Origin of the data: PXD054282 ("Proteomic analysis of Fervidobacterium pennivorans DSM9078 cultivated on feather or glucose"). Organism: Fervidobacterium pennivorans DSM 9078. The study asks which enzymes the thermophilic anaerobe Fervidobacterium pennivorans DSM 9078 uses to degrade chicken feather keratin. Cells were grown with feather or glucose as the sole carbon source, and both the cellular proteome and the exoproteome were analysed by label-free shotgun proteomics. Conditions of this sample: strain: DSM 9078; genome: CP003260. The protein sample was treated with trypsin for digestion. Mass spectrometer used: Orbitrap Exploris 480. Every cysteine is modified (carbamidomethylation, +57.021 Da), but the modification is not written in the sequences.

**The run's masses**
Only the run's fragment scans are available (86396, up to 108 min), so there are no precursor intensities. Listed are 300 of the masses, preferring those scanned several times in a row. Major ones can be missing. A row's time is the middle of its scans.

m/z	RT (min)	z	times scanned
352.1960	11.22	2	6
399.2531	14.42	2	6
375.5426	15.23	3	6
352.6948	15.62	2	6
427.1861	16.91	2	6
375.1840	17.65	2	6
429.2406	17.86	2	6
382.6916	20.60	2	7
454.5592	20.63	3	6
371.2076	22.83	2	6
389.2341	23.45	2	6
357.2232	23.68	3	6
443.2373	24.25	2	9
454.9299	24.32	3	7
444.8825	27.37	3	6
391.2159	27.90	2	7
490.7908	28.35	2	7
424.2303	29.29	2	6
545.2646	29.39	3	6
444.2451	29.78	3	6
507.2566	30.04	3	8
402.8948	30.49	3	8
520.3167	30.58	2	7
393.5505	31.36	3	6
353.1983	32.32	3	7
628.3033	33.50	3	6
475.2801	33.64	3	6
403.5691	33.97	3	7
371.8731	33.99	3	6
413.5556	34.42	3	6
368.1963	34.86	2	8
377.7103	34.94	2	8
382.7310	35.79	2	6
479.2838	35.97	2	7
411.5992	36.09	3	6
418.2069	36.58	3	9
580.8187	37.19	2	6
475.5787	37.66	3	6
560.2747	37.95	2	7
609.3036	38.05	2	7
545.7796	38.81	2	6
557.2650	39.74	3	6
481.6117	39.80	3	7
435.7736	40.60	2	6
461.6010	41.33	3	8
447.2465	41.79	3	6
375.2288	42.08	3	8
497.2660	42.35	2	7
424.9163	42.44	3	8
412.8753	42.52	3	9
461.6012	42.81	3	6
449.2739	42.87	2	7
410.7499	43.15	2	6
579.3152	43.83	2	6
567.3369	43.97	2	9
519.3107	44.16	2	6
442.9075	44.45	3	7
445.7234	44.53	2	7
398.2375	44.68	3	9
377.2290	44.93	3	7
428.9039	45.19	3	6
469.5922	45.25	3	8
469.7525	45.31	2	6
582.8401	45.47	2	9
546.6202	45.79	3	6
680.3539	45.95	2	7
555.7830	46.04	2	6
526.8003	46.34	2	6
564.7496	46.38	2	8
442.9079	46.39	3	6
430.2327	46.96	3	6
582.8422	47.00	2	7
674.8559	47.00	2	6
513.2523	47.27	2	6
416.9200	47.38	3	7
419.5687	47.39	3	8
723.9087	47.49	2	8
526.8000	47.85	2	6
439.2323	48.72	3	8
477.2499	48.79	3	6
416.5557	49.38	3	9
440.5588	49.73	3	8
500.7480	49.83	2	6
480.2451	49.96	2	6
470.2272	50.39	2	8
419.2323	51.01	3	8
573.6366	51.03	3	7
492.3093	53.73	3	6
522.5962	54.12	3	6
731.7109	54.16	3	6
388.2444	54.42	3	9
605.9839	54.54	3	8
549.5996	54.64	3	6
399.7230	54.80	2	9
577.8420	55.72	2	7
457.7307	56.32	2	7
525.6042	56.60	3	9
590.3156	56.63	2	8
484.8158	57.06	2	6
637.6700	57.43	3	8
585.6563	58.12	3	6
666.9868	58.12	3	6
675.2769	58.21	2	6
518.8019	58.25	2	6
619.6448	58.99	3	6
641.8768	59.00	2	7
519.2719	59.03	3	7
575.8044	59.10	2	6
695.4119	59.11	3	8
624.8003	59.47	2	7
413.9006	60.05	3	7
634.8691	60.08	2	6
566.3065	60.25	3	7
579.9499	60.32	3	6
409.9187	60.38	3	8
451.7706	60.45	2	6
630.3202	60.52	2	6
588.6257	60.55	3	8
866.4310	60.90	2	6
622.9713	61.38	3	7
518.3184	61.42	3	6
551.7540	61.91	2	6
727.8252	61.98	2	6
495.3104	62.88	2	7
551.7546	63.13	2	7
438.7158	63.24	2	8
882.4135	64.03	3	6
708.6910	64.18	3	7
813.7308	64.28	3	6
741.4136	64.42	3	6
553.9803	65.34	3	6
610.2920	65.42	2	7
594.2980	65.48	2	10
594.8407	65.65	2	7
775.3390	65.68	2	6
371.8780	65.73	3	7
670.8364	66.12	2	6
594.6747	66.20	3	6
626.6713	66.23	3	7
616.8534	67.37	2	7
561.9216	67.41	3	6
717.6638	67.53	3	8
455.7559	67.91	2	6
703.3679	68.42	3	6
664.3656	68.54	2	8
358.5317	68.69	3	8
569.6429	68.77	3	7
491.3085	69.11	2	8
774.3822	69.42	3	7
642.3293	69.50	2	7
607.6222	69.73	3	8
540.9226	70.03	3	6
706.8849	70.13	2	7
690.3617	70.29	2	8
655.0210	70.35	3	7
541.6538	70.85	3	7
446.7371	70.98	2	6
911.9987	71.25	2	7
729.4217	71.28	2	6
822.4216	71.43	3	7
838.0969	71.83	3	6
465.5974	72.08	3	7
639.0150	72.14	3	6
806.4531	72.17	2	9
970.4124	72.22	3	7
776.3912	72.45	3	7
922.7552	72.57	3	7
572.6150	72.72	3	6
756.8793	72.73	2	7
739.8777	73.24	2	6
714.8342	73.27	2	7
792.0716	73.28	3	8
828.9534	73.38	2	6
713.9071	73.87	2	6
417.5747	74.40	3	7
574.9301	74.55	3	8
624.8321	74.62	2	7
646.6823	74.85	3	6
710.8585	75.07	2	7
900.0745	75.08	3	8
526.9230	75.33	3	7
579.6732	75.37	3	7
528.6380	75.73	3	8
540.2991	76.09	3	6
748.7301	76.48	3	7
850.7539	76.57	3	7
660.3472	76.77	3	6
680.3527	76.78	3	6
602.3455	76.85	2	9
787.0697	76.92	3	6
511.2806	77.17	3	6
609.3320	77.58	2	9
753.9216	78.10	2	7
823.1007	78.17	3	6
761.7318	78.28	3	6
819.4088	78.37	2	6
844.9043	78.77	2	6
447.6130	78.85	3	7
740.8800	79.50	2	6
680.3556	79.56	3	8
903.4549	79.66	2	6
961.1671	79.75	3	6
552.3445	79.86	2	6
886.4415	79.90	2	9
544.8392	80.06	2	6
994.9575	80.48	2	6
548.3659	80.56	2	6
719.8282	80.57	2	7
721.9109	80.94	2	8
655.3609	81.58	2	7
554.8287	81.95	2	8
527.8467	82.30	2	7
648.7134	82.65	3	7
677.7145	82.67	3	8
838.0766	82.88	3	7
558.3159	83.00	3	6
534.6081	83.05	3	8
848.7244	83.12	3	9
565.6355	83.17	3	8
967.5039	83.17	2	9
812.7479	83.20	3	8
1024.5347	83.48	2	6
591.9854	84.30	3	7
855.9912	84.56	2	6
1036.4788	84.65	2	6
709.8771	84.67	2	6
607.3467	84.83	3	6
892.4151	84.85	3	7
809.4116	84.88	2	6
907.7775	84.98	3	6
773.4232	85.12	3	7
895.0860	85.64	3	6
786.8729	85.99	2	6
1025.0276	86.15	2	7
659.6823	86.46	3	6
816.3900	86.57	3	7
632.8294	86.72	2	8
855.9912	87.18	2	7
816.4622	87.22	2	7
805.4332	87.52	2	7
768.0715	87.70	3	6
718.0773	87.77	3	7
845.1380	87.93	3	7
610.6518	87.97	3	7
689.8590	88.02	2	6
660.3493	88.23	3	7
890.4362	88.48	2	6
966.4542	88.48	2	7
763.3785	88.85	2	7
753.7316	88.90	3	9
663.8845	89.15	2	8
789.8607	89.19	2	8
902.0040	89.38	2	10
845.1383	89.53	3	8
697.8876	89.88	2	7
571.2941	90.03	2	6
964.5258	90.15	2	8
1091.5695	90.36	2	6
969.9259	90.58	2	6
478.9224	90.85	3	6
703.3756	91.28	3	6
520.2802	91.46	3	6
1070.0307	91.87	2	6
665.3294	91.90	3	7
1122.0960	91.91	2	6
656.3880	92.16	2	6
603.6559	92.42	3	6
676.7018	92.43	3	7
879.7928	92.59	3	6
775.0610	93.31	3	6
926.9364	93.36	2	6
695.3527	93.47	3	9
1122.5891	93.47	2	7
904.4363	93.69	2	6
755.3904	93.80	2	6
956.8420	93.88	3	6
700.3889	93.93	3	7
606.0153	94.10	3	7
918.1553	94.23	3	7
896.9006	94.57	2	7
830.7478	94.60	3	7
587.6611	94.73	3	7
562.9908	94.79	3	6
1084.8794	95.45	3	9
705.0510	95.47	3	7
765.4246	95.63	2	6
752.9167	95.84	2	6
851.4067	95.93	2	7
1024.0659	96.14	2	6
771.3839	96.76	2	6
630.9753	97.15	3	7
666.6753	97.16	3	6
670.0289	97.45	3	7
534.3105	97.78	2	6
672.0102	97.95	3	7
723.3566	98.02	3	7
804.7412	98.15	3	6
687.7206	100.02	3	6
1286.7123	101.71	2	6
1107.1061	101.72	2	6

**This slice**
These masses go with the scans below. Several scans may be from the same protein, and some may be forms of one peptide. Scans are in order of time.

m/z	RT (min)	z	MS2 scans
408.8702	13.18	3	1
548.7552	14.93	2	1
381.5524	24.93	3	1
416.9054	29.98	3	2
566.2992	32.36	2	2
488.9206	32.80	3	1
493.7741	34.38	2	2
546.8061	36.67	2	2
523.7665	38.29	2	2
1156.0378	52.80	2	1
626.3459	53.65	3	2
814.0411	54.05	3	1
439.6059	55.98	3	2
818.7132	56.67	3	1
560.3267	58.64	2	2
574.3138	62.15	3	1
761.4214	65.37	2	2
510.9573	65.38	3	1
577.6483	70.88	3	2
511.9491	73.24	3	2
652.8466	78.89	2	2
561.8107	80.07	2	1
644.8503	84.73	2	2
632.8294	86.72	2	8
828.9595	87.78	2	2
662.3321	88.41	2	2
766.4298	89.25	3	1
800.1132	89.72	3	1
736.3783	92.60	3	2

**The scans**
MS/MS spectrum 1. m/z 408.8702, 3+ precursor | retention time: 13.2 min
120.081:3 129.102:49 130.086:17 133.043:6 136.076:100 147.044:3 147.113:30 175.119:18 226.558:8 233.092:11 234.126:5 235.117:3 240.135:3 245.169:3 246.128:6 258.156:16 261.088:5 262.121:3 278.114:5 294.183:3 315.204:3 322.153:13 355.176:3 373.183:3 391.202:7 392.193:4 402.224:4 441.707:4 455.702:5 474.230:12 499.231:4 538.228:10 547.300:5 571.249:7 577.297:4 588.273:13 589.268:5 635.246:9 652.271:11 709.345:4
Ions assigned: 129.102 [y1-H2O], 130.086 [y1-NH3], 133.043 [imm. C(cam)], 147.113 [y1], 315.204 [y3], 355.176 [y6²⁺], 455.702 [b7²⁺], 499.231 [b4-NH3], 709.345 [y6]
Possible sequences:
1. KCLNPHCPAK | likely, 65%
2. another sequence or form | unlikely, 35%
From: DNA ligase (ligA, H9UB41), if the peptide is right

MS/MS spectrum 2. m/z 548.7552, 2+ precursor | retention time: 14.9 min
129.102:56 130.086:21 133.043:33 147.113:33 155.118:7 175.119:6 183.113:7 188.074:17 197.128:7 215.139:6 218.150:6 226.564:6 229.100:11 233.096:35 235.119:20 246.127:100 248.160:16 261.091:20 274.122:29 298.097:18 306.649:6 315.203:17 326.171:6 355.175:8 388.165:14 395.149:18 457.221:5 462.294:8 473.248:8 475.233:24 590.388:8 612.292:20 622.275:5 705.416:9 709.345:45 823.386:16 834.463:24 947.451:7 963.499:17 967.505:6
Ions assigned: 129.102 [y1-H2O], 130.086 [y1-NH3], 133.043 [a1], 147.113 [y1], 218.150 [y2], 235.119 [internal-PH], 246.127 [a2], 274.122 [b2], 298.097 [internal-HC], 306.649 [y5²⁺], 315.203 [y3], 355.175 [y6²⁺], 388.165 [b3], 395.149 [internal-PHC], 457.221 [y4-H2O], 475.233 [y4], 612.292 [y5], 622.275 [b5], 709.345 [y6], 823.386 [y7]
Possible sequences:
1. CLNPHCPAK | confident, 99%
From: DNA ligase (ligA, H9UB41)

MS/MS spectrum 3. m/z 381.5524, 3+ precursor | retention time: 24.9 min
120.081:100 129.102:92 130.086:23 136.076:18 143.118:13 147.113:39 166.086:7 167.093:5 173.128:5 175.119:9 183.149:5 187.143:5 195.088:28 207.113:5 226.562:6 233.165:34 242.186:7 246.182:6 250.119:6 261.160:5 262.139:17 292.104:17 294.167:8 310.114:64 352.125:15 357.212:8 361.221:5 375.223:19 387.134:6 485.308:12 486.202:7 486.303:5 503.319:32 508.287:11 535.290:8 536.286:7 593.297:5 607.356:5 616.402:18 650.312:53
Ions assigned: 120.081 [imm. F], 175.119 [y1], 294.167 [b2], 361.221 [y3], 508.287 [y4], 607.356 [y5]
Possible sequences:
1. RHLEVFVSR | confident, 99%
From: DNA ligase (ligA, H9UB41)

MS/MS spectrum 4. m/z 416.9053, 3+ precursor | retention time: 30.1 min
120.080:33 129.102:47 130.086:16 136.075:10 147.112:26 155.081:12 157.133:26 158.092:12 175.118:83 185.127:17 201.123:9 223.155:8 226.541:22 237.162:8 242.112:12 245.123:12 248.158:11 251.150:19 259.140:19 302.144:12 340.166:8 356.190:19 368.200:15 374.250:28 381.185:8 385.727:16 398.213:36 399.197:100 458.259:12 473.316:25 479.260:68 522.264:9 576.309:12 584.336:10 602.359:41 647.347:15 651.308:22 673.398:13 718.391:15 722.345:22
Ions assigned: 158.092 [y1-NH3], 175.118 [y1], 223.155 [a2], 237.162 [y4²⁺], 251.150 [b2], 374.250 [y3], 385.727 [y7²⁺], 473.316 [y4], 479.260 [b4], 576.309 [b5], 602.359 [y5], 647.347 [b6], 673.398 [y6]
Possible sequences:
1. HLLDPAEVAKR | confident, 99%
From: DNA ligase (ligA, H9UB41)

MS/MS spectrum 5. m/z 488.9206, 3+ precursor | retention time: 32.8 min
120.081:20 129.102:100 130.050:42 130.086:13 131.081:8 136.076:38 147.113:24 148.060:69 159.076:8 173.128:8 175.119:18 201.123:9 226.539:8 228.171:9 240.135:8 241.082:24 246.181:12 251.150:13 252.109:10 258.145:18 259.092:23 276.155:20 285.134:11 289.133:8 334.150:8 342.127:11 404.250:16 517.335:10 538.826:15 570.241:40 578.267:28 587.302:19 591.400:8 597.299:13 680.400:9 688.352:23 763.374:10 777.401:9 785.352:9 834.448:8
Ions assigned: 120.081 [imm. F], 129.102 [y1-H2O], 130.086 [y1-NH3], 131.081 [a2], 136.076 [imm. Y], 147.113 [y1], 159.076 [b2], 258.145 [y2-H2O], 276.155 [y2], 404.250 [y3], 517.335 [y4], 597.299 [y9²⁺], 680.400 [y5], 688.352 [y11-H2O²⁺], 785.352 [b7]
Possible sequences:
1. ASLHNFDYIKEK | confident, 99%
From: DNA ligase (ligA, H9UB41)

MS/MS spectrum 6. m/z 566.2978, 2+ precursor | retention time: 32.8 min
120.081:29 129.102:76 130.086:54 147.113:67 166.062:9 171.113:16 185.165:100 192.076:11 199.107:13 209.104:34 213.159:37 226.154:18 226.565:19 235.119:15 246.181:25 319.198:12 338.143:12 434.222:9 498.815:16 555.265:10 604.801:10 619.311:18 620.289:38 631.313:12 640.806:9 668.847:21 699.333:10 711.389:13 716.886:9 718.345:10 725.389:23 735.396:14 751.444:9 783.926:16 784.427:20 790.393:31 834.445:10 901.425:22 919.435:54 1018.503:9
Ions assigned: 129.102 [y1-H2O], 130.086 [y1-NH3], 147.113 [y1], 171.113 [internal-GI], 185.165 [a2], 213.159 [b2], 319.198 [y3], 434.222 [y4], 620.289 [y6], 790.393 [y8], 901.425 [y9-H2O], 919.435 [y9], 1018.503 [y10]
Possible sequences:
1. LVEGIGEDTAK | confident, 99%
From: DNA ligase (ligA, H9UB41)

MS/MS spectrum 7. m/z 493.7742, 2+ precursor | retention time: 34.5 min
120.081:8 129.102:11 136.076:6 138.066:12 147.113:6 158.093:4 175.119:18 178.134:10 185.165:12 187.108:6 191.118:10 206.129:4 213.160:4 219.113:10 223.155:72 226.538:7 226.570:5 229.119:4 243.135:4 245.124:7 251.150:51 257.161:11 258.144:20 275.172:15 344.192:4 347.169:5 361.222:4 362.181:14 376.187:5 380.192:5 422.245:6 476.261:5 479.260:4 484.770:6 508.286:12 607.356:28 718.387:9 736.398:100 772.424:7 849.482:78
Relative to scan 3, this peptide measures about 156.10 Da lighter. The peaks in common include scan 3's y1, y3, y4 and y5.
Ions assigned: 120.081 [imm. F], 158.093 [y1-NH3], 175.119 [y1], 187.108 [internal-VS], 223.155 [a2], 229.119 [internal-EV], 243.135 [internal-LE], 245.124 [y2-NH3], 251.150 [b2], 344.192 [y3-NH3], 361.222 [y3], 362.181 [b3-H2O], 376.187 [internal-EVF], 380.192 [b3], 479.260 [b4], 484.770 [prec-H2O²⁺], 508.286 [y4], 607.356 [y5], 718.387 [y6-H2O], 736.398 [y6], 849.482 [y7]
Possible sequences:
1. HLEVFVSR | confident, 99%
From: DNA ligase (ligA, H9UB41)

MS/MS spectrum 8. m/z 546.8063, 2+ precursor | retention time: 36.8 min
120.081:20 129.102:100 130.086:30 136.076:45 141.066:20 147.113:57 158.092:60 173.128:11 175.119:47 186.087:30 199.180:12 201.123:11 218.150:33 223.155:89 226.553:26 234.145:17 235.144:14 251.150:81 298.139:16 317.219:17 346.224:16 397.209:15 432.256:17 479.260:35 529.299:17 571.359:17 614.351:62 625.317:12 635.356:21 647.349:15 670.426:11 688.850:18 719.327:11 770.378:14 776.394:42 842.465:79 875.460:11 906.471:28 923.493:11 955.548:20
Against scan 4, this peptide measures about 156.10 Da lighter. The peaks in common include scan 4's b2, b4 and b6. Shifted by that mass: scan 4's y3 to 218.150 (y2 here), y4 to 317.219 (y3 here).
Ions assigned: 129.102 [y1-H2O], 130.086 [y1-NH3], 147.113 [y1], 201.123 [y2-NH3], 218.150 [y2], 223.155 [a2], 251.150 [b2], 298.139 [internal-PAE], 317.219 [y3], 346.224 [b3-H2O], 397.209 [internal-LDPA], 479.260 [b4], 614.351 [y6], 647.349 [b6], 776.394 [b7], 842.465 [y8], 875.460 [b8], 955.548 [y9]
Possible sequences:
1. HLLDPAEVAK | confident, 99%
From: DNA ligase (ligA, H9UB41)

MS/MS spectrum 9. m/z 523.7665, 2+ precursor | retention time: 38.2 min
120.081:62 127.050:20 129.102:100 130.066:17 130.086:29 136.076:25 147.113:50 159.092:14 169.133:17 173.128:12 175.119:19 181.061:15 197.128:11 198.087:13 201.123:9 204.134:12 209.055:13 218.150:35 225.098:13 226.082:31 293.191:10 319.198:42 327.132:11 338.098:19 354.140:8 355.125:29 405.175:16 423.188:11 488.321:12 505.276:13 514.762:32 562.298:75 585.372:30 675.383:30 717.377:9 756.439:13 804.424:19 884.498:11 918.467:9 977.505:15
Ions assigned: 129.102 [y1-H2O], 130.086 [y1-NH3], 147.113 [y1], 159.092 [imm. W], 201.123 [y2-NH3], 218.150 [y2], 225.098 [b2-H2O], 226.082 [b2-NH3], 319.198 [y3], 354.140 [b3-H2O], 355.125 [b3-NH3], 505.276 [y4], 514.762 [prec-H2O²⁺], 562.298 [y5], 675.383 [y6], 804.424 [y7], 918.467 [y8]
Possible sequences:
1. QNELGWTAK | confident, 99%
From: DNA ligase (ligA, H9UB41)
Another precursor seems to contribute: GDFTEHQGNPSLLR, 3+, precursor 524.26. Ions: 175.119 [y1], 488.321 [y4], 585.372 [y5], 756.439 [y7], 884.498 [y8]

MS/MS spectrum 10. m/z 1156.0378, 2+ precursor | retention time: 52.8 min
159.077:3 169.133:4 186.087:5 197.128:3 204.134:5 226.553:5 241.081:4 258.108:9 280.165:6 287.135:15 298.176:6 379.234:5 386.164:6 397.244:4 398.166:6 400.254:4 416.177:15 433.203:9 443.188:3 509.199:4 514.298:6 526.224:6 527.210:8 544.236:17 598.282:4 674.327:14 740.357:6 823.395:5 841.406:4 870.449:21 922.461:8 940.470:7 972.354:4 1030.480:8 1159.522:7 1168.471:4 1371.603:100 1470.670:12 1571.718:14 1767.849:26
Ions assigned: 159.077 [b2], 169.133 [internal-PV-CO], 186.087 [internal-GQ], 197.128 [internal-PV], 204.134 [y2], 258.108 [internal-QE], 280.165 [internal-PVT-H2O], 287.135 [b3], 298.176 [internal-PVT], 386.164 [internal-QEQ], 397.244 [internal-PVTV], 398.166 [b4-H2O], 400.254 [y4], 416.177 [b4], 443.188 [internal-GQEQ], 514.298 [y6], 526.224 [b5-H2O], 527.210 [b5-NH3], 544.236 [b5], 674.327 [y7], 740.357 [b7], 823.395 [b8-H2O], 841.406 [b8], 870.449 [y9], 922.461 [b9-H2O], 940.470 [b9], 1030.480 [y10], 1159.522 [y11], 1371.603 [y13], 1470.670 [y14], 1571.718 [y15], 1767.849 [y17]
Possible sequences:
1. TGQEQPVTVPDECPVCGGPVGK | confident, 99%
From: DNA ligase (ligA, H9UB41)

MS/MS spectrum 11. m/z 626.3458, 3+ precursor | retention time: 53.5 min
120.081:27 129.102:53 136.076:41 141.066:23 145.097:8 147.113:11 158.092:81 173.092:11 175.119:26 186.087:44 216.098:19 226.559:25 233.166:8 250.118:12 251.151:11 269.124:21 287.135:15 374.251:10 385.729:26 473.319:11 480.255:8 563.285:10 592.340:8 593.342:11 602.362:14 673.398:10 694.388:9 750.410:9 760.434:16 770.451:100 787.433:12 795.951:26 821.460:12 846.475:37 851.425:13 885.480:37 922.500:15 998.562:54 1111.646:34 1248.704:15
Compared with scan 4, this peptide measures about 628.32 Da heavier. Recurring here: that scan's y1, y3, y4, y5, y6 and y7²⁺.
Ions assigned: 145.097 [internal-AT-CO], 158.092 [a2], 173.092 [internal-AT], 175.119 [y1], 186.087 [b2], 251.151 [internal-LH], 269.124 [b3-H2O], 287.135 [b3], 374.251 [y3], 385.729 [y7²⁺], 473.319 [y4], 602.362 [y5], 673.398 [y6], 760.434 [y14²⁺], 770.451 [y7], 787.433 [y15-NH3²⁺], 795.951 [y15²⁺], 846.475 [y16²⁺], 885.480 [y8], 998.562 [y9], 1111.646 [y10], 1248.704 [y11]
Possible sequences:
1. NATAGTLHLLDPAEVAKR | confident, 99%
From: DNA ligase (ligA, H9UB41)

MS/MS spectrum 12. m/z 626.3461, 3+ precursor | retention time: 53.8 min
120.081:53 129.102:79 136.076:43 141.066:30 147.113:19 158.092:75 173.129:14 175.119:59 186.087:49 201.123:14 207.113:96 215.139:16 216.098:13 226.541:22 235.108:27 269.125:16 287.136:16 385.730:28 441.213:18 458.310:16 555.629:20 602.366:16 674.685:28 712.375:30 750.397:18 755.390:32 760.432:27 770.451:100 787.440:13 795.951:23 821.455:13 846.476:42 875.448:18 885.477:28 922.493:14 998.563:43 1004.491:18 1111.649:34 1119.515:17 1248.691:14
Same precursor as scan 11 and at about the same time. Recurring here: that scan's y7, y7²⁺, y8, y9, y10, y14²⁺, y15²⁺ and y16²⁺.
Ions assigned: 158.092 [a2], 175.119 [y1], 186.087 [b2], 215.139 [internal-TL], 269.125 [b3-H2O], 287.136 [b3], 385.730 [y7²⁺], 602.366 [y5], 760.432 [y14²⁺], 770.451 [y7], 787.440 [y15-NH3²⁺], 795.951 [y15²⁺], 846.476 [y16²⁺], 885.477 [y8], 998.563 [y9], 1111.649 [y10]
Possible sequences:
1. NATAGTLHLLDPAEVAKR | confident, 99%
From: DNA ligase (ligA, H9UB41)

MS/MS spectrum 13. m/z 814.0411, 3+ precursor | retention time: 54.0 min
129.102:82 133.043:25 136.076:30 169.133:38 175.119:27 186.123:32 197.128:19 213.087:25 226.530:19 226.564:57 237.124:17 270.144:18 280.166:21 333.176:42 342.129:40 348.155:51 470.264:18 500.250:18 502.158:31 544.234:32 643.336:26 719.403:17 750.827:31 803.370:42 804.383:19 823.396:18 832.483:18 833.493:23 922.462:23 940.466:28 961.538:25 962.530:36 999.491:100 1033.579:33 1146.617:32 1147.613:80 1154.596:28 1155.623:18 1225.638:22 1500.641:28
Against scan 10, this peptide measures about 129.04 Da heavier. The peaks in common include that scan's b5 and b9. Moved by the same mass: scan 10's y2 to 333.176 (y3 here), y6 to 643.336 (y7 here), y7 to 803.370 (y8 here), y9 to 999.491 (y10 here), y13 to 1500.641 (y14 here).
Ions assigned: 133.043 [imm. C(cam)], 333.176 [y3], 342.129 [internal-PDE], 500.250 [y10²⁺], 502.158 [internal-PDEC], 544.234 [b5], 643.336 [y7], 750.827 [y14²⁺], 803.370 [y8], 823.396 [b8-H2O], 922.462 [b9-H2O], 940.466 [b9], 999.491 [y10], 1500.641 [y14]
Possible sequences:
1. TGQEQPVTVPDECPVCGGPVGKE | probable, 90%
From: DNA ligase (ligA, H9UB41)

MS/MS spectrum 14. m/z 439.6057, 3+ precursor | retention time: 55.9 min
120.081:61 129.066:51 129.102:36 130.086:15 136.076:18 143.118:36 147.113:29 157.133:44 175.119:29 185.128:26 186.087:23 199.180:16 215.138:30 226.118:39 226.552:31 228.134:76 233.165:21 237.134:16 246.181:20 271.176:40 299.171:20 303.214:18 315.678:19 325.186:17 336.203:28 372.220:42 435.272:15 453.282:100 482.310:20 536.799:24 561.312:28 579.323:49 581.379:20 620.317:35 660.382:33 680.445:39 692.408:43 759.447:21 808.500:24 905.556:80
Ions assigned: 129.066 [b2], 129.102 [y1-H2O], 130.086 [y1-NH3], 147.113 [y1], 186.087 [b3], 228.134 [internal-GGI], 246.181 [y2], 271.176 [a4], 299.171 [b4], 325.186 [internal-PQV], 336.203 [internal-VVH], 435.272 [internal-VVHV], 453.282 [y8²⁺], 482.310 [y4], 561.312 [internal-PQVVH], 581.379 [y5], 660.382 [internal-PQVVHV], 680.445 [y6], 808.500 [y7], 905.556 [y8]
Possible sequences:
1. AGGIIPQVVHVVK | confident, 99%
From: DNA ligase (ligA, H9UB41)

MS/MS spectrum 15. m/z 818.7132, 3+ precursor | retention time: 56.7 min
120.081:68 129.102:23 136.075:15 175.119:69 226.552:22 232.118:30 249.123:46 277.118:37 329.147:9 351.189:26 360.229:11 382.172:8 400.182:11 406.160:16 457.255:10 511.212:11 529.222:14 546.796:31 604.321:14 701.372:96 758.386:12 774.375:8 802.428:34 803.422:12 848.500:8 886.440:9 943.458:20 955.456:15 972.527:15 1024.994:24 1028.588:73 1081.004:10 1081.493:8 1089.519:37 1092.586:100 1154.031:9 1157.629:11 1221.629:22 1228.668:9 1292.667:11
Ions assigned: 120.081 [imm. F], 136.075 [imm. Y], 175.119 [y1], 249.123 [a2], 277.118 [b2], 351.189 [y6²⁺], 406.160 [b3], 457.255 [y4], 604.321 [y5], 701.372 [y6], 758.386 [y13²⁺], 802.428 [y7], 886.440 [y15²⁺], 943.458 [y16²⁺], 972.527 [y9], 1024.994 [y17²⁺], 1081.004 [y18-NH3²⁺], 1089.519 [y18²⁺], 1154.031 [y19²⁺]
Possible sequences:
1. FEEYNQQREEEGLTPFANPR | confident, 99%
From: DNA ligase (ligA, H9UB41)

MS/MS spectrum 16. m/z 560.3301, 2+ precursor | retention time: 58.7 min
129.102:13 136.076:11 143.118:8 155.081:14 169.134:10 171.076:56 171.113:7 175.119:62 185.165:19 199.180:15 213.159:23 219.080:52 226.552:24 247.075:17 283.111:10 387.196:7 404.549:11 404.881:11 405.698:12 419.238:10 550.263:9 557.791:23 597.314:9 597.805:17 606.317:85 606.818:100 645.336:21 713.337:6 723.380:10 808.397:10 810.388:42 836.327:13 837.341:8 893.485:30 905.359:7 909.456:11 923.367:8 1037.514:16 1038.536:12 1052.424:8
Ions assigned: 136.076 [imm. Y], 175.119 [y1], 199.180 [a2], 723.380 [y6], 893.485 [y8]
Possible sequences:
1. IIGITYQVGR | possible, 45%
2. another sequence or form | possible, 55%
From: DNA ligase (ligA, H9UB41), if the peptide is right

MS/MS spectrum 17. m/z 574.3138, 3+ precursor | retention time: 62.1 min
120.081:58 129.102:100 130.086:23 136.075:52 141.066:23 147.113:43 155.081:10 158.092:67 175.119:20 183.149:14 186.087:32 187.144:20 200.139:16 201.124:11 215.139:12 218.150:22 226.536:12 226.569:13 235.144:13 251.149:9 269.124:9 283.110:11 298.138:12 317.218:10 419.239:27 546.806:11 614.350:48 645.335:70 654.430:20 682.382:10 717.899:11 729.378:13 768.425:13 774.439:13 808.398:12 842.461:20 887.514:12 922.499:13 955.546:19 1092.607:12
Relative to scan 11, this peptide measures about 156.10 Da lighter. Shared peaks include that scan's b2. Shifted by that mass: scan 11's y3 to 218.150 (y2 here), y4 to 317.218 (y3 here), y7 to 614.350 (y6 here), y8 to 729.378 (y7 here), y9 to 842.461 (y8 here).
Ions assigned: 129.102 [y1-H2O], 130.086 [y1-NH3], 147.113 [y1], 158.092 [a2], 186.087 [b2], 200.139 [y2-H2O], 201.124 [y2-NH3], 218.150 [y2], 269.124 [b3-H2O], 298.138 [internal-PAE], 317.218 [y3], 546.806 [y10²⁺], 614.350 [y6], 682.382 [y13²⁺], 717.899 [y14²⁺], 729.378 [y7], 768.425 [y15²⁺], 842.461 [y8], 955.546 [y9], 1092.607 [y10]
Possible sequences:
1. NATAGTLHLLDPAEVAK | confident, 99%
From: DNA ligase (ligA, H9UB41)

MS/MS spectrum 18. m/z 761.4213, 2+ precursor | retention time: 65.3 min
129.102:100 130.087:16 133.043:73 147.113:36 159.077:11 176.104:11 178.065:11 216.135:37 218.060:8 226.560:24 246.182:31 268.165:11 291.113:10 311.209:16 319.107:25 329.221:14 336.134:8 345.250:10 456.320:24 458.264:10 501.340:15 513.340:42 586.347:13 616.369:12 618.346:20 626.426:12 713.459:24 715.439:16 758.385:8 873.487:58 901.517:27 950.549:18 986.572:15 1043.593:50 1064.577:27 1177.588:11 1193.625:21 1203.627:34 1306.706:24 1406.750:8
Ions assigned: 129.102 [y1-H2O], 130.087 [y1-NH3], 147.113 [y1], 216.135 [b2], 246.182 [y2], 311.209 [b3-H2O], 329.221 [b3], 345.250 [y3], 458.264 [b4], 501.340 [y5], 616.369 [y6], 715.439 [y7], 901.517 [y8], 1064.577 [y9], 1177.588 [b10], 1193.625 [y10], 1306.706 [y11]
Possible sequences:
1. SKLEYWVDGVVVK | confident, 99%
From: DNA ligase (ligA, H9UB41)
Another precursor seems to contribute: TGCCGLCSLGPLVK, 2+, precursor 761.37. Ions: 159.077 [b2], 319.107 [b3], 456.320 [y4], 513.340 [y5], 626.426 [y6], 713.459 [y7], 873.487 [y8], 986.572 [y9], 1043.593 [y10], 1203.627 [y11]

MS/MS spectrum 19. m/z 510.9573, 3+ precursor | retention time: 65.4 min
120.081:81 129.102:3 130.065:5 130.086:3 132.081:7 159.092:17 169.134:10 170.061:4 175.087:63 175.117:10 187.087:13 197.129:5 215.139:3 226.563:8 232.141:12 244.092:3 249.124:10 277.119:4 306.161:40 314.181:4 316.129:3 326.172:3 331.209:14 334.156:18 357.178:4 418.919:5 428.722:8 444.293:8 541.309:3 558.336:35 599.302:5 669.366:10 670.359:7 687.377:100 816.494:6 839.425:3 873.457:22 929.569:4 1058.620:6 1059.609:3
Ions assigned: 120.081 [imm. F], 175.117 [y1], 249.124 [a2], 277.119 [b2], 326.172 [internal-EPV], 418.919 [y11³⁺], 670.359 [b12-NH3²⁺], 816.494 [y7], 929.569 [y8], 1058.620 [y9]
Possible sequences:
1. FEPVELEGTIIKR | possible, 55%
2. another sequence or form | possible, 45%
From: DNA ligase (ligA, H9UB41), if the peptide is right

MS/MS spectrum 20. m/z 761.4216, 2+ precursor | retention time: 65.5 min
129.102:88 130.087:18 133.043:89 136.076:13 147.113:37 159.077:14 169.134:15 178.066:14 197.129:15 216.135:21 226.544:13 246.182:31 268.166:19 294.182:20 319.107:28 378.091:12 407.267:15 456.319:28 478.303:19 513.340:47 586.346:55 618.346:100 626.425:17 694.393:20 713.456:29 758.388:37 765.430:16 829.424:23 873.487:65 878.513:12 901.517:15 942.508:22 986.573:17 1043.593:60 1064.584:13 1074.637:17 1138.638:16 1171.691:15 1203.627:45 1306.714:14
The same precursor as scan 18 and at about the same time. Recurring here: that scan's b2, y1, y2, y8, y9 and y11.
Ions assigned: 129.102 [y1-H2O], 130.087 [y1-NH3], 136.076 [imm. Y], 147.113 [y1], 216.135 [b2], 246.182 [y2], 901.517 [y8], 1064.584 [y9], 1306.714 [y11]
Possible sequences:
1. SKLEYWVDGVVVK | probable, 90%
From: DNA ligase (ligA, H9UB41)
Another precursor seems to contribute: TGCCGLCSLGPLVK, 2+, precursor 761.37. Ions: 159.077 [b2], 319.107 [b3], 456.319 [y4], 513.340 [y5], 626.425 [y6], 713.456 [y7], 873.487 [y8], 986.573 [y9], 1043.593 [y10], 1203.627 [y11]

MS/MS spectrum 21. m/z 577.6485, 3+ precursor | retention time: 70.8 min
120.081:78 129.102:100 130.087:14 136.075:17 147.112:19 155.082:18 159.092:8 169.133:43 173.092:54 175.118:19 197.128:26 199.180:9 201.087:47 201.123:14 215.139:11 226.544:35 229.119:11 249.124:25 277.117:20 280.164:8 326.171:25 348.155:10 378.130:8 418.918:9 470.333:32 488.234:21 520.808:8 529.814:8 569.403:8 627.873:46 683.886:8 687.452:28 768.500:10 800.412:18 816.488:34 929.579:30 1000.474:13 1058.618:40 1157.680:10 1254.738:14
Ions assigned: 120.081 [imm. F], 169.133 [internal-PV-CO], 173.092 [a2], 175.118 [y1], 197.128 [internal-PV], 201.087 [b2], 201.123 [internal-VE-CO], 215.139 [internal-TI], 229.119 [internal-VE], 249.124 [internal-EF-CO], 277.117 [internal-EF], 326.171 [internal-EPV], 348.155 [b3], 520.808 [y9-H2O²⁺], 529.814 [y9²⁺], 627.873 [y11²⁺], 683.886 [y12-NH3²⁺], 687.452 [y6], 816.488 [y7], 929.579 [y8], 1058.618 [y9], 1157.680 [y10], 1254.738 [y11]
Possible sequences:
1. AEFEPVELEGTIIKR | confident, 99%
From: DNA ligase (ligA, H9UB41)

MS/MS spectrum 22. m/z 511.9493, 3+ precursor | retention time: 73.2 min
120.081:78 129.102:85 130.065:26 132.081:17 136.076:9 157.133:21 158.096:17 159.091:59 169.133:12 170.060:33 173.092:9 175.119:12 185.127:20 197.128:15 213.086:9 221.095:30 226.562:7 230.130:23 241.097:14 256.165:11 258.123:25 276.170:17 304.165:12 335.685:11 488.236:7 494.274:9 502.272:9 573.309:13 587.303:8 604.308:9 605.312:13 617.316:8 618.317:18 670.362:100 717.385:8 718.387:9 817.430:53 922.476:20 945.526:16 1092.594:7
Ions assigned: 120.081 [imm. F], 157.133 [internal-AI-CO], 159.091 [imm. W], 175.119 [y1], 185.127 [internal-AI], 230.130 [a2], 256.165 [internal-AIA], 258.123 [b2], 276.170 [internal-FK], 335.685 [y6²⁺], 494.274 [internal-AFKF], 502.272 [y4], 573.309 [y5], 670.362 [y6], 817.430 [y7], 945.526 [y8], 1092.594 [y9]
Possible sequences:
1. WAIAFKFPAQQAR | confident, 99%
From: DNA ligase (ligA, H9UB41)

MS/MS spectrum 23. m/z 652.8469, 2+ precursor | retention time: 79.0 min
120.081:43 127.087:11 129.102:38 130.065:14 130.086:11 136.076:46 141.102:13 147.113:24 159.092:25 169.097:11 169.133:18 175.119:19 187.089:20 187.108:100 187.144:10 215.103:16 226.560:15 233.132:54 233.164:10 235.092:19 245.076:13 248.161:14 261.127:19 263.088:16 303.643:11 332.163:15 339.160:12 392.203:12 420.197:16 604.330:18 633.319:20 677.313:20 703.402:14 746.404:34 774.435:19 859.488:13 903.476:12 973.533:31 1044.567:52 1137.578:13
Ions assigned: 175.119 [y1], 233.132 [a2], 261.127 [b2], 332.163 [b3], 633.319 [y5], 746.404 [y6], 859.488 [y7], 973.533 [y8], 1044.567 [y9]
Possible sequences:
1. M[Oxidation]IANILSEIER | confident, 99%
From: DNA ligase (ligA, H9UB41)
Another precursor seems to contribute: DVPANHWAYEAVDQLTK, 3+, precursor 652.99. Ions: 147.113 [y1], 215.103 [b2], 248.161 [y2], 604.330 [y5], 703.402 [y6], 774.435 [y7], 903.476 [y8], 1137.578 [y10]

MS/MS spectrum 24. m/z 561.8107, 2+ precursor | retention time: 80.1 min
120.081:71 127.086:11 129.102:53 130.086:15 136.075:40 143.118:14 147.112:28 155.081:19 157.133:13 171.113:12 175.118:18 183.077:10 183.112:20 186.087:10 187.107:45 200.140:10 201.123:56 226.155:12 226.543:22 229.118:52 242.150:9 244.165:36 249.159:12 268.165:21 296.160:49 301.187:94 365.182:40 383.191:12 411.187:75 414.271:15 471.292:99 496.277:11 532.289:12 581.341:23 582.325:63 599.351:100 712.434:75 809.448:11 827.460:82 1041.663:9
Ions assigned: 129.102 [y1-H2O], 130.086 [y1-NH3], 143.118 [internal-GL-CO], 147.112 [y1], 155.081 [a2], 171.113 [internal-GL], 183.077 [b2], 186.087 [internal-QG], 201.123 [internal-LD-CO], 226.155 [y2-H2O], 229.118 [internal-LD], 242.150 [internal-IQ], 244.165 [y2], 268.165 [a3], 296.160 [b3], 301.187 [y3], 383.191 [a4], 411.187 [b4], 414.271 [y4], 471.292 [y5], 582.325 [y6-NH3], 599.351 [y6], 712.434 [y7], 809.448 [y8-H2O], 827.460 [y8]
Possible sequences:
1. [Gln->pyro-Glu]-QALDIQGLGPK | confident, 99%
From: DNA ligase (ligA, H9UB41)

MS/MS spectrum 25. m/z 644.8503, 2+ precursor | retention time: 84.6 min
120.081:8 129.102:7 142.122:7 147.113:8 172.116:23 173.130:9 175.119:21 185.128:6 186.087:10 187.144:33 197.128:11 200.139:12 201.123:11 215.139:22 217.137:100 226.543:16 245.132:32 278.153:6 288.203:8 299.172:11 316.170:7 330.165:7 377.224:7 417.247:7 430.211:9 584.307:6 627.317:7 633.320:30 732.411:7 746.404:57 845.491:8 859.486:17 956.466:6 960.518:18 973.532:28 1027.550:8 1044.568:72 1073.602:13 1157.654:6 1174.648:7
Compared with scan 23, this peptide measures about 15.99 Da lighter. The peaks in common include scan 23's y1, y5, y6, y7, y8 and y9. Moved by the same mass: that scan's b2 to 245.132, b3 to 316.170.
Ions assigned: 173.130 [internal-LS-CO], 175.119 [y1], 185.128 [internal-IA], 186.087 [internal-AN], 201.123 [internal-LS], 217.137 [a2], 245.132 [b2], 299.172 [internal-IAN], 316.170 [b3], 330.165 [internal-LSE], 417.247 [y3], 430.211 [b4], 633.320 [y5], 746.404 [y6], 859.486 [y7], 973.532 [y8], 1027.550 [y9-NH3], 1044.568 [y9], 1157.654 [y10]
Possible sequences:
1. MIANILSEIER | confident, 99%
From: DNA ligase (ligA, H9UB41)
Another precursor seems to contribute: ITLDLQNIVMK, 2+, precursor 644.37. Ions: 147.113 [y1], 215.139 [b2], 278.153 [y2], 377.224 [y3], 732.411 [y6], 845.491 [y7], 960.518 [y8], 1073.602 [y9], 1174.648 [y10]

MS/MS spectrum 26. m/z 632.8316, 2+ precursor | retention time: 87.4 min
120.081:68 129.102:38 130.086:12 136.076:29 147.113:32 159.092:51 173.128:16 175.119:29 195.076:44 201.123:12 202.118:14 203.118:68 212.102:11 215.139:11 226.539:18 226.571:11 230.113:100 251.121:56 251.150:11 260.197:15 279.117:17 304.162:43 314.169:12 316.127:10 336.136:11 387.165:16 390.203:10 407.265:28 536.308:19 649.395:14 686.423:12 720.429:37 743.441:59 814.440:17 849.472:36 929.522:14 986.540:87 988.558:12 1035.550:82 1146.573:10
Ions assigned: 120.081 [imm. F], 129.102 [y1-H2O], 130.086 [y1-NH3], 147.113 [y1], 159.092 [imm. W], 202.118 [a2], 212.102 [b2-H2O], 230.113 [b2], 260.197 [y2], 314.169 [internal-EAL], 316.127 [internal-WE], 387.165 [internal-WEA], 390.203 [internal-LEF], 407.265 [y3], 536.308 [y4], 649.395 [y5], 720.429 [y6], 849.472 [y7], 1035.550 [y8], 1146.573 [y9-NH3]
Possible sequences:
1. TQWEALEFLK | confident, 99%
From: DNA ligase (ligA, H9UB41)

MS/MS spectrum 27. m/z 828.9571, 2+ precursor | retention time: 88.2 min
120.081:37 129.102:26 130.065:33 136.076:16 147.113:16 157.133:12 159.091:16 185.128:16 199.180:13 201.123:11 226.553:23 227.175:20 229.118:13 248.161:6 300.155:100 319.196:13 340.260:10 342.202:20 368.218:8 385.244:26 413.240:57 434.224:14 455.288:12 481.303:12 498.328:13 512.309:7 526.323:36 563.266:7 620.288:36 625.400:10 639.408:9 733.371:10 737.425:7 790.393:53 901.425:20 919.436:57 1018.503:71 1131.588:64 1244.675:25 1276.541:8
Compared with scan 6, this peptide measures about 525.32 Da heavier. The peaks in common include scan 6's y1, y3, y4, y6, y8, y9 and y10.
Ions assigned: 129.102 [y1-H2O], 147.113 [y1], 157.133 [a2], 185.128 [b2], 199.180 [internal-LL-CO], 201.123 [y2-NH3], 227.175 [internal-LL], 229.118 [internal-DL], 300.155 [b3], 319.196 [y3], 340.260 [internal-LLL], 342.202 [internal-DLL], 385.244 [a4], 413.240 [b4], 434.224 [y4], 455.288 [internal-DLLL], 498.328 [a5], 526.323 [b5], 563.266 [y5], 620.288 [y6], 639.408 [b6], 733.371 [y7], 790.393 [y8], 901.425 [y9-H2O], 919.436 [y9], 1018.503 [y10], 1131.588 [y11], 1244.675 [y12]
Possible sequences:
1. IADLLLVEGIGEDTAK | confident, 99%
From: DNA ligase (ligA, H9UB41)

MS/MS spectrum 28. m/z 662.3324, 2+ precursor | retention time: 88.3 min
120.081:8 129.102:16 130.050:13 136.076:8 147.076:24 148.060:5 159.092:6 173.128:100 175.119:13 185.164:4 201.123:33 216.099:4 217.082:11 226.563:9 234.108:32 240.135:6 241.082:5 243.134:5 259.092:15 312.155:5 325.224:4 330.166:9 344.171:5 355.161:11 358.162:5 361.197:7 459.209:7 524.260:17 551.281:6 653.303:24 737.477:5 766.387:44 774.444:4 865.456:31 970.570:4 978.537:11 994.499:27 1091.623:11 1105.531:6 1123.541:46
Ions assigned: 136.076 [imm. Y], 159.092 [imm. W], 173.128 [a2], 175.119 [y1], 201.123 [b2], 241.082 [internal-EE-H2O], 243.134 [internal-IE], 259.092 [internal-EE], 312.155 [b3-H2O], 330.166 [b3], 344.171 [y2-NH3], 358.162 [internal-EEV], 361.197 [y2], 459.209 [b4], 524.260 [y3], 653.303 [y4], 766.387 [y5], 865.456 [y6], 994.499 [y7], 1105.531 [y8-H2O], 1123.541 [y8]
Possible sequences:
1. SIEEVIEYWR | confident, 99%
From: DNA ligase (ligA, H9UB41)

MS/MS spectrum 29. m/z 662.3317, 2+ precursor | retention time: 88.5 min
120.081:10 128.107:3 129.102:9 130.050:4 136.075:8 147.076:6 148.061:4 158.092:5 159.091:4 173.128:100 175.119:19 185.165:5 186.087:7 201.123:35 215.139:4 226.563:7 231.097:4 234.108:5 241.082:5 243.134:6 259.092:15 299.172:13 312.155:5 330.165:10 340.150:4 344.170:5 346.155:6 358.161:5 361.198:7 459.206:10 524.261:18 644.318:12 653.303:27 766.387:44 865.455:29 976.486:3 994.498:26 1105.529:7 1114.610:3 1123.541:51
The same precursor as scan 28 and at about the same time. The peaks in common include scan 28's y1, y2, y3, y4, y5, y6, y7 and y8.
Ions assigned: 136.075 [imm. Y], 158.092 [y1-NH3], 159.091 [imm. W], 173.128 [a2], 175.119 [y1], 201.123 [b2], 215.139 [internal-IE-CO], 231.097 [internal-EE-CO], 241.082 [internal-EE-H2O], 243.134 [internal-IE], 259.092 [internal-EE], 312.155 [b3-H2O], 330.165 [b3], 340.150 [internal-EEV-H2O], 344.170 [y2-NH3], 358.161 [internal-EEV], 361.198 [y2], 459.206 [b4], 524.261 [y3], 653.303 [y4], 766.387 [y5], 865.455 [y6], 976.486 [y7-H2O], 994.498 [y7], 1105.529 [y8-H2O], 1123.541 [y8]
Possible sequences:
1. SIEEVIEYWR | confident, 99%
From: DNA ligase (ligA, H9UB41)

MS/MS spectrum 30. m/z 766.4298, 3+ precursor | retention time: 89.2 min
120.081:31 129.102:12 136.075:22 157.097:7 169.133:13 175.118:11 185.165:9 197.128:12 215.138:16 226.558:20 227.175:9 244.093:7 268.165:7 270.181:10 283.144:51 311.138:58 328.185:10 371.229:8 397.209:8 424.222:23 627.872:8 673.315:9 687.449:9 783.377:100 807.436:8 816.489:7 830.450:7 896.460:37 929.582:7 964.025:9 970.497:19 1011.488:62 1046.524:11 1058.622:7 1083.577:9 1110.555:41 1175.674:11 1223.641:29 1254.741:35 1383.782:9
Relative to scan 21, the neutral mass is about 566.34 Da heavier. The peaks in common include scan 21's y1, y6, y7, y8, y9, y11 and y11²⁺.
Ions assigned: 120.081 [imm. F], 129.102 [a2], 157.097 [b2], 175.118 [y1], 268.165 [internal-PVA], 270.181 [b3], 371.229 [b4], 397.209 [internal-PVAE], 627.872 [y11²⁺], 673.315 [internal-PVAEFE], 687.449 [y6], 816.489 [y7], 830.450 [y14²⁺], 929.582 [y8], 964.025 [y17²⁺], 1058.622 [y9], 1254.741 [y11], 1383.782 [y12]
Possible sequences:
1. GVITPVAEFEPVELEGTIIKR | confident, 99%
From: DNA ligase (ligA, H9UB41)

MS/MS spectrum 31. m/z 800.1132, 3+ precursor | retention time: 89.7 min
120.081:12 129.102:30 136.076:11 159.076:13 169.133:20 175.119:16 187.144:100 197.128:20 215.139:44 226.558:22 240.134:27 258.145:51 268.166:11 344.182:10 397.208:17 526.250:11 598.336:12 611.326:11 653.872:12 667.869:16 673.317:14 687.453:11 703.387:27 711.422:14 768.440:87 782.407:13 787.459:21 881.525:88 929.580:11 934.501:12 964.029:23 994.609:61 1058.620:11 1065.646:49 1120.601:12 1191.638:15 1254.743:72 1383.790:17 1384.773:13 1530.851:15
Against scan 30, the neutral mass is about 101.05 Da heavier. The peaks in common include that scan's y1, y6, y8, y9, y11, y12 and y17²⁺. Shifted by that mass: scan 30's b2 to 258.145 (b3 here).
Ions assigned: 120.081 [imm. F], 159.076 [b2], 175.119 [y1], 240.134 [b3-H2O], 258.145 [b3], 268.166 [internal-PVA], 397.208 [internal-PVAE], 673.317 [internal-PVAEFE], 687.453 [y6], 929.580 [y8], 964.029 [y17²⁺], 1058.620 [y9], 1254.743 [y11], 1383.790 [y12], 1530.851 [y13]
Possible sequences:
1. TGVITPVAEFEPVELEGTIIKR | probable, 90%
From: DNA ligase (ligA, H9UB41)

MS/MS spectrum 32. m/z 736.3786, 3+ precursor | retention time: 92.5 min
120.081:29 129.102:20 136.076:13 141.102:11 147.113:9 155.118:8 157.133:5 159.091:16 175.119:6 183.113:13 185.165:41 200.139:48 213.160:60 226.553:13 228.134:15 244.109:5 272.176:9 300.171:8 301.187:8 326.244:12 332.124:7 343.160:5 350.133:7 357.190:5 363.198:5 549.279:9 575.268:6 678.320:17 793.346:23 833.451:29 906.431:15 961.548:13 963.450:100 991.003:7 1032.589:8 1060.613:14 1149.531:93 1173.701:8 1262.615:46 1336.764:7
Ions assigned: 120.081 [imm. F], 129.102 [y1-H2O], 136.076 [imm. Y], 147.113 [y1], 200.139 [a2], 228.134 [b2], 332.124 [internal-DSF-H2O], 343.160 [b3], 350.133 [internal-DSF], 833.451 [y7], 961.548 [y8], 1060.613 [y9], 1173.701 [y10], 1336.764 [y11]
Possible sequences:
1. NLDSFMYYIVKPQQYGLK | probable, 90%
From: DNA ligase (ligA, H9UB41)

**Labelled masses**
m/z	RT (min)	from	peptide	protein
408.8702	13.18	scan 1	KCLNPHCPAK (uncertain)	ligA, if the peptide is right
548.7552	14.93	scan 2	CLNPHCPAK	ligA
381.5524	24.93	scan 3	RHLEVFVSR	ligA
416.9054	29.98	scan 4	HLLDPAEVAKR	ligA
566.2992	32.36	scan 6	LVEGIGEDTAK	ligA
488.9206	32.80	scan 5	ASLHNFDYIKEK	ligA
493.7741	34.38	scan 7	HLEVFVSR	ligA
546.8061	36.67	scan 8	HLLDPAEVAK	ligA
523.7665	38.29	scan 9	QNELGWTAK	ligA
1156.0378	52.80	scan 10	TGQEQPVTVPDECPVCGGPVGK	ligA
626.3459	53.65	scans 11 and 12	NATAGTLHLLDPAEVAKR	ligA
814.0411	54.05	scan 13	TGQEQPVTVPDECPVCGGPVGKE	ligA
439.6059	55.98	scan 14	AGGIIPQVVHVVK	ligA
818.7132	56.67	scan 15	FEEYNQQREEEGLTPFANPR	ligA
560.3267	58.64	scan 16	IIGITYQVGR (only a guess)	ligA, if the peptide is right
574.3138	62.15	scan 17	NATAGTLHLLDPAEVAK	ligA
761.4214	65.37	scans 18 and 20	SKLEYWVDGVVVK	ligA
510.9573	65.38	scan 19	FEPVELEGTIIKR (uncertain)	ligA, if the peptide is right
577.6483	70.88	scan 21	AEFEPVELEGTIIKR	ligA
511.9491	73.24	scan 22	WAIAFKFPAQQAR	ligA
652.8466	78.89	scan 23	M[Oxidation]IANILSEIER	ligA
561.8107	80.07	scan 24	[Gln->pyro-Glu]-QALDIQGLGPK	ligA
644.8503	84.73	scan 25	MIANILSEIER	ligA
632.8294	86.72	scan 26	TQWEALEFLK	ligA
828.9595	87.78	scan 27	IADLLLVEGIGEDTAK	ligA
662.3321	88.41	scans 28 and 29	SIEEVIEYWR	ligA
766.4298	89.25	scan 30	GVITPVAEFEPVELEGTIIKR	ligA
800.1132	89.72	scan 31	TGVITPVAEFEPVELEGTIIKR	ligA
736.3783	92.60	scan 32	NLDSFMYYIVKPQQYGLK	ligA

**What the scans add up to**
- Scans 2, 3, 4, 5, 6, 7, 8, 9, 10, 11, 12, 13, 14, 15, 17, 18, 20, 21, 22, 23, 24, 25, 26, 27, 28, 29, 30, 31 and 32: 25 peptides of DNA ligase (ligA, H9UB41). These scans cover residues 177-242, 257-266, 273-285, 292-300, 304-316, 329-362, 375-387, 391-413, 422-430, 433-452, 487-497 and 538-553 of its 672 residues. Scans 1, 16 and 19 may belong here too.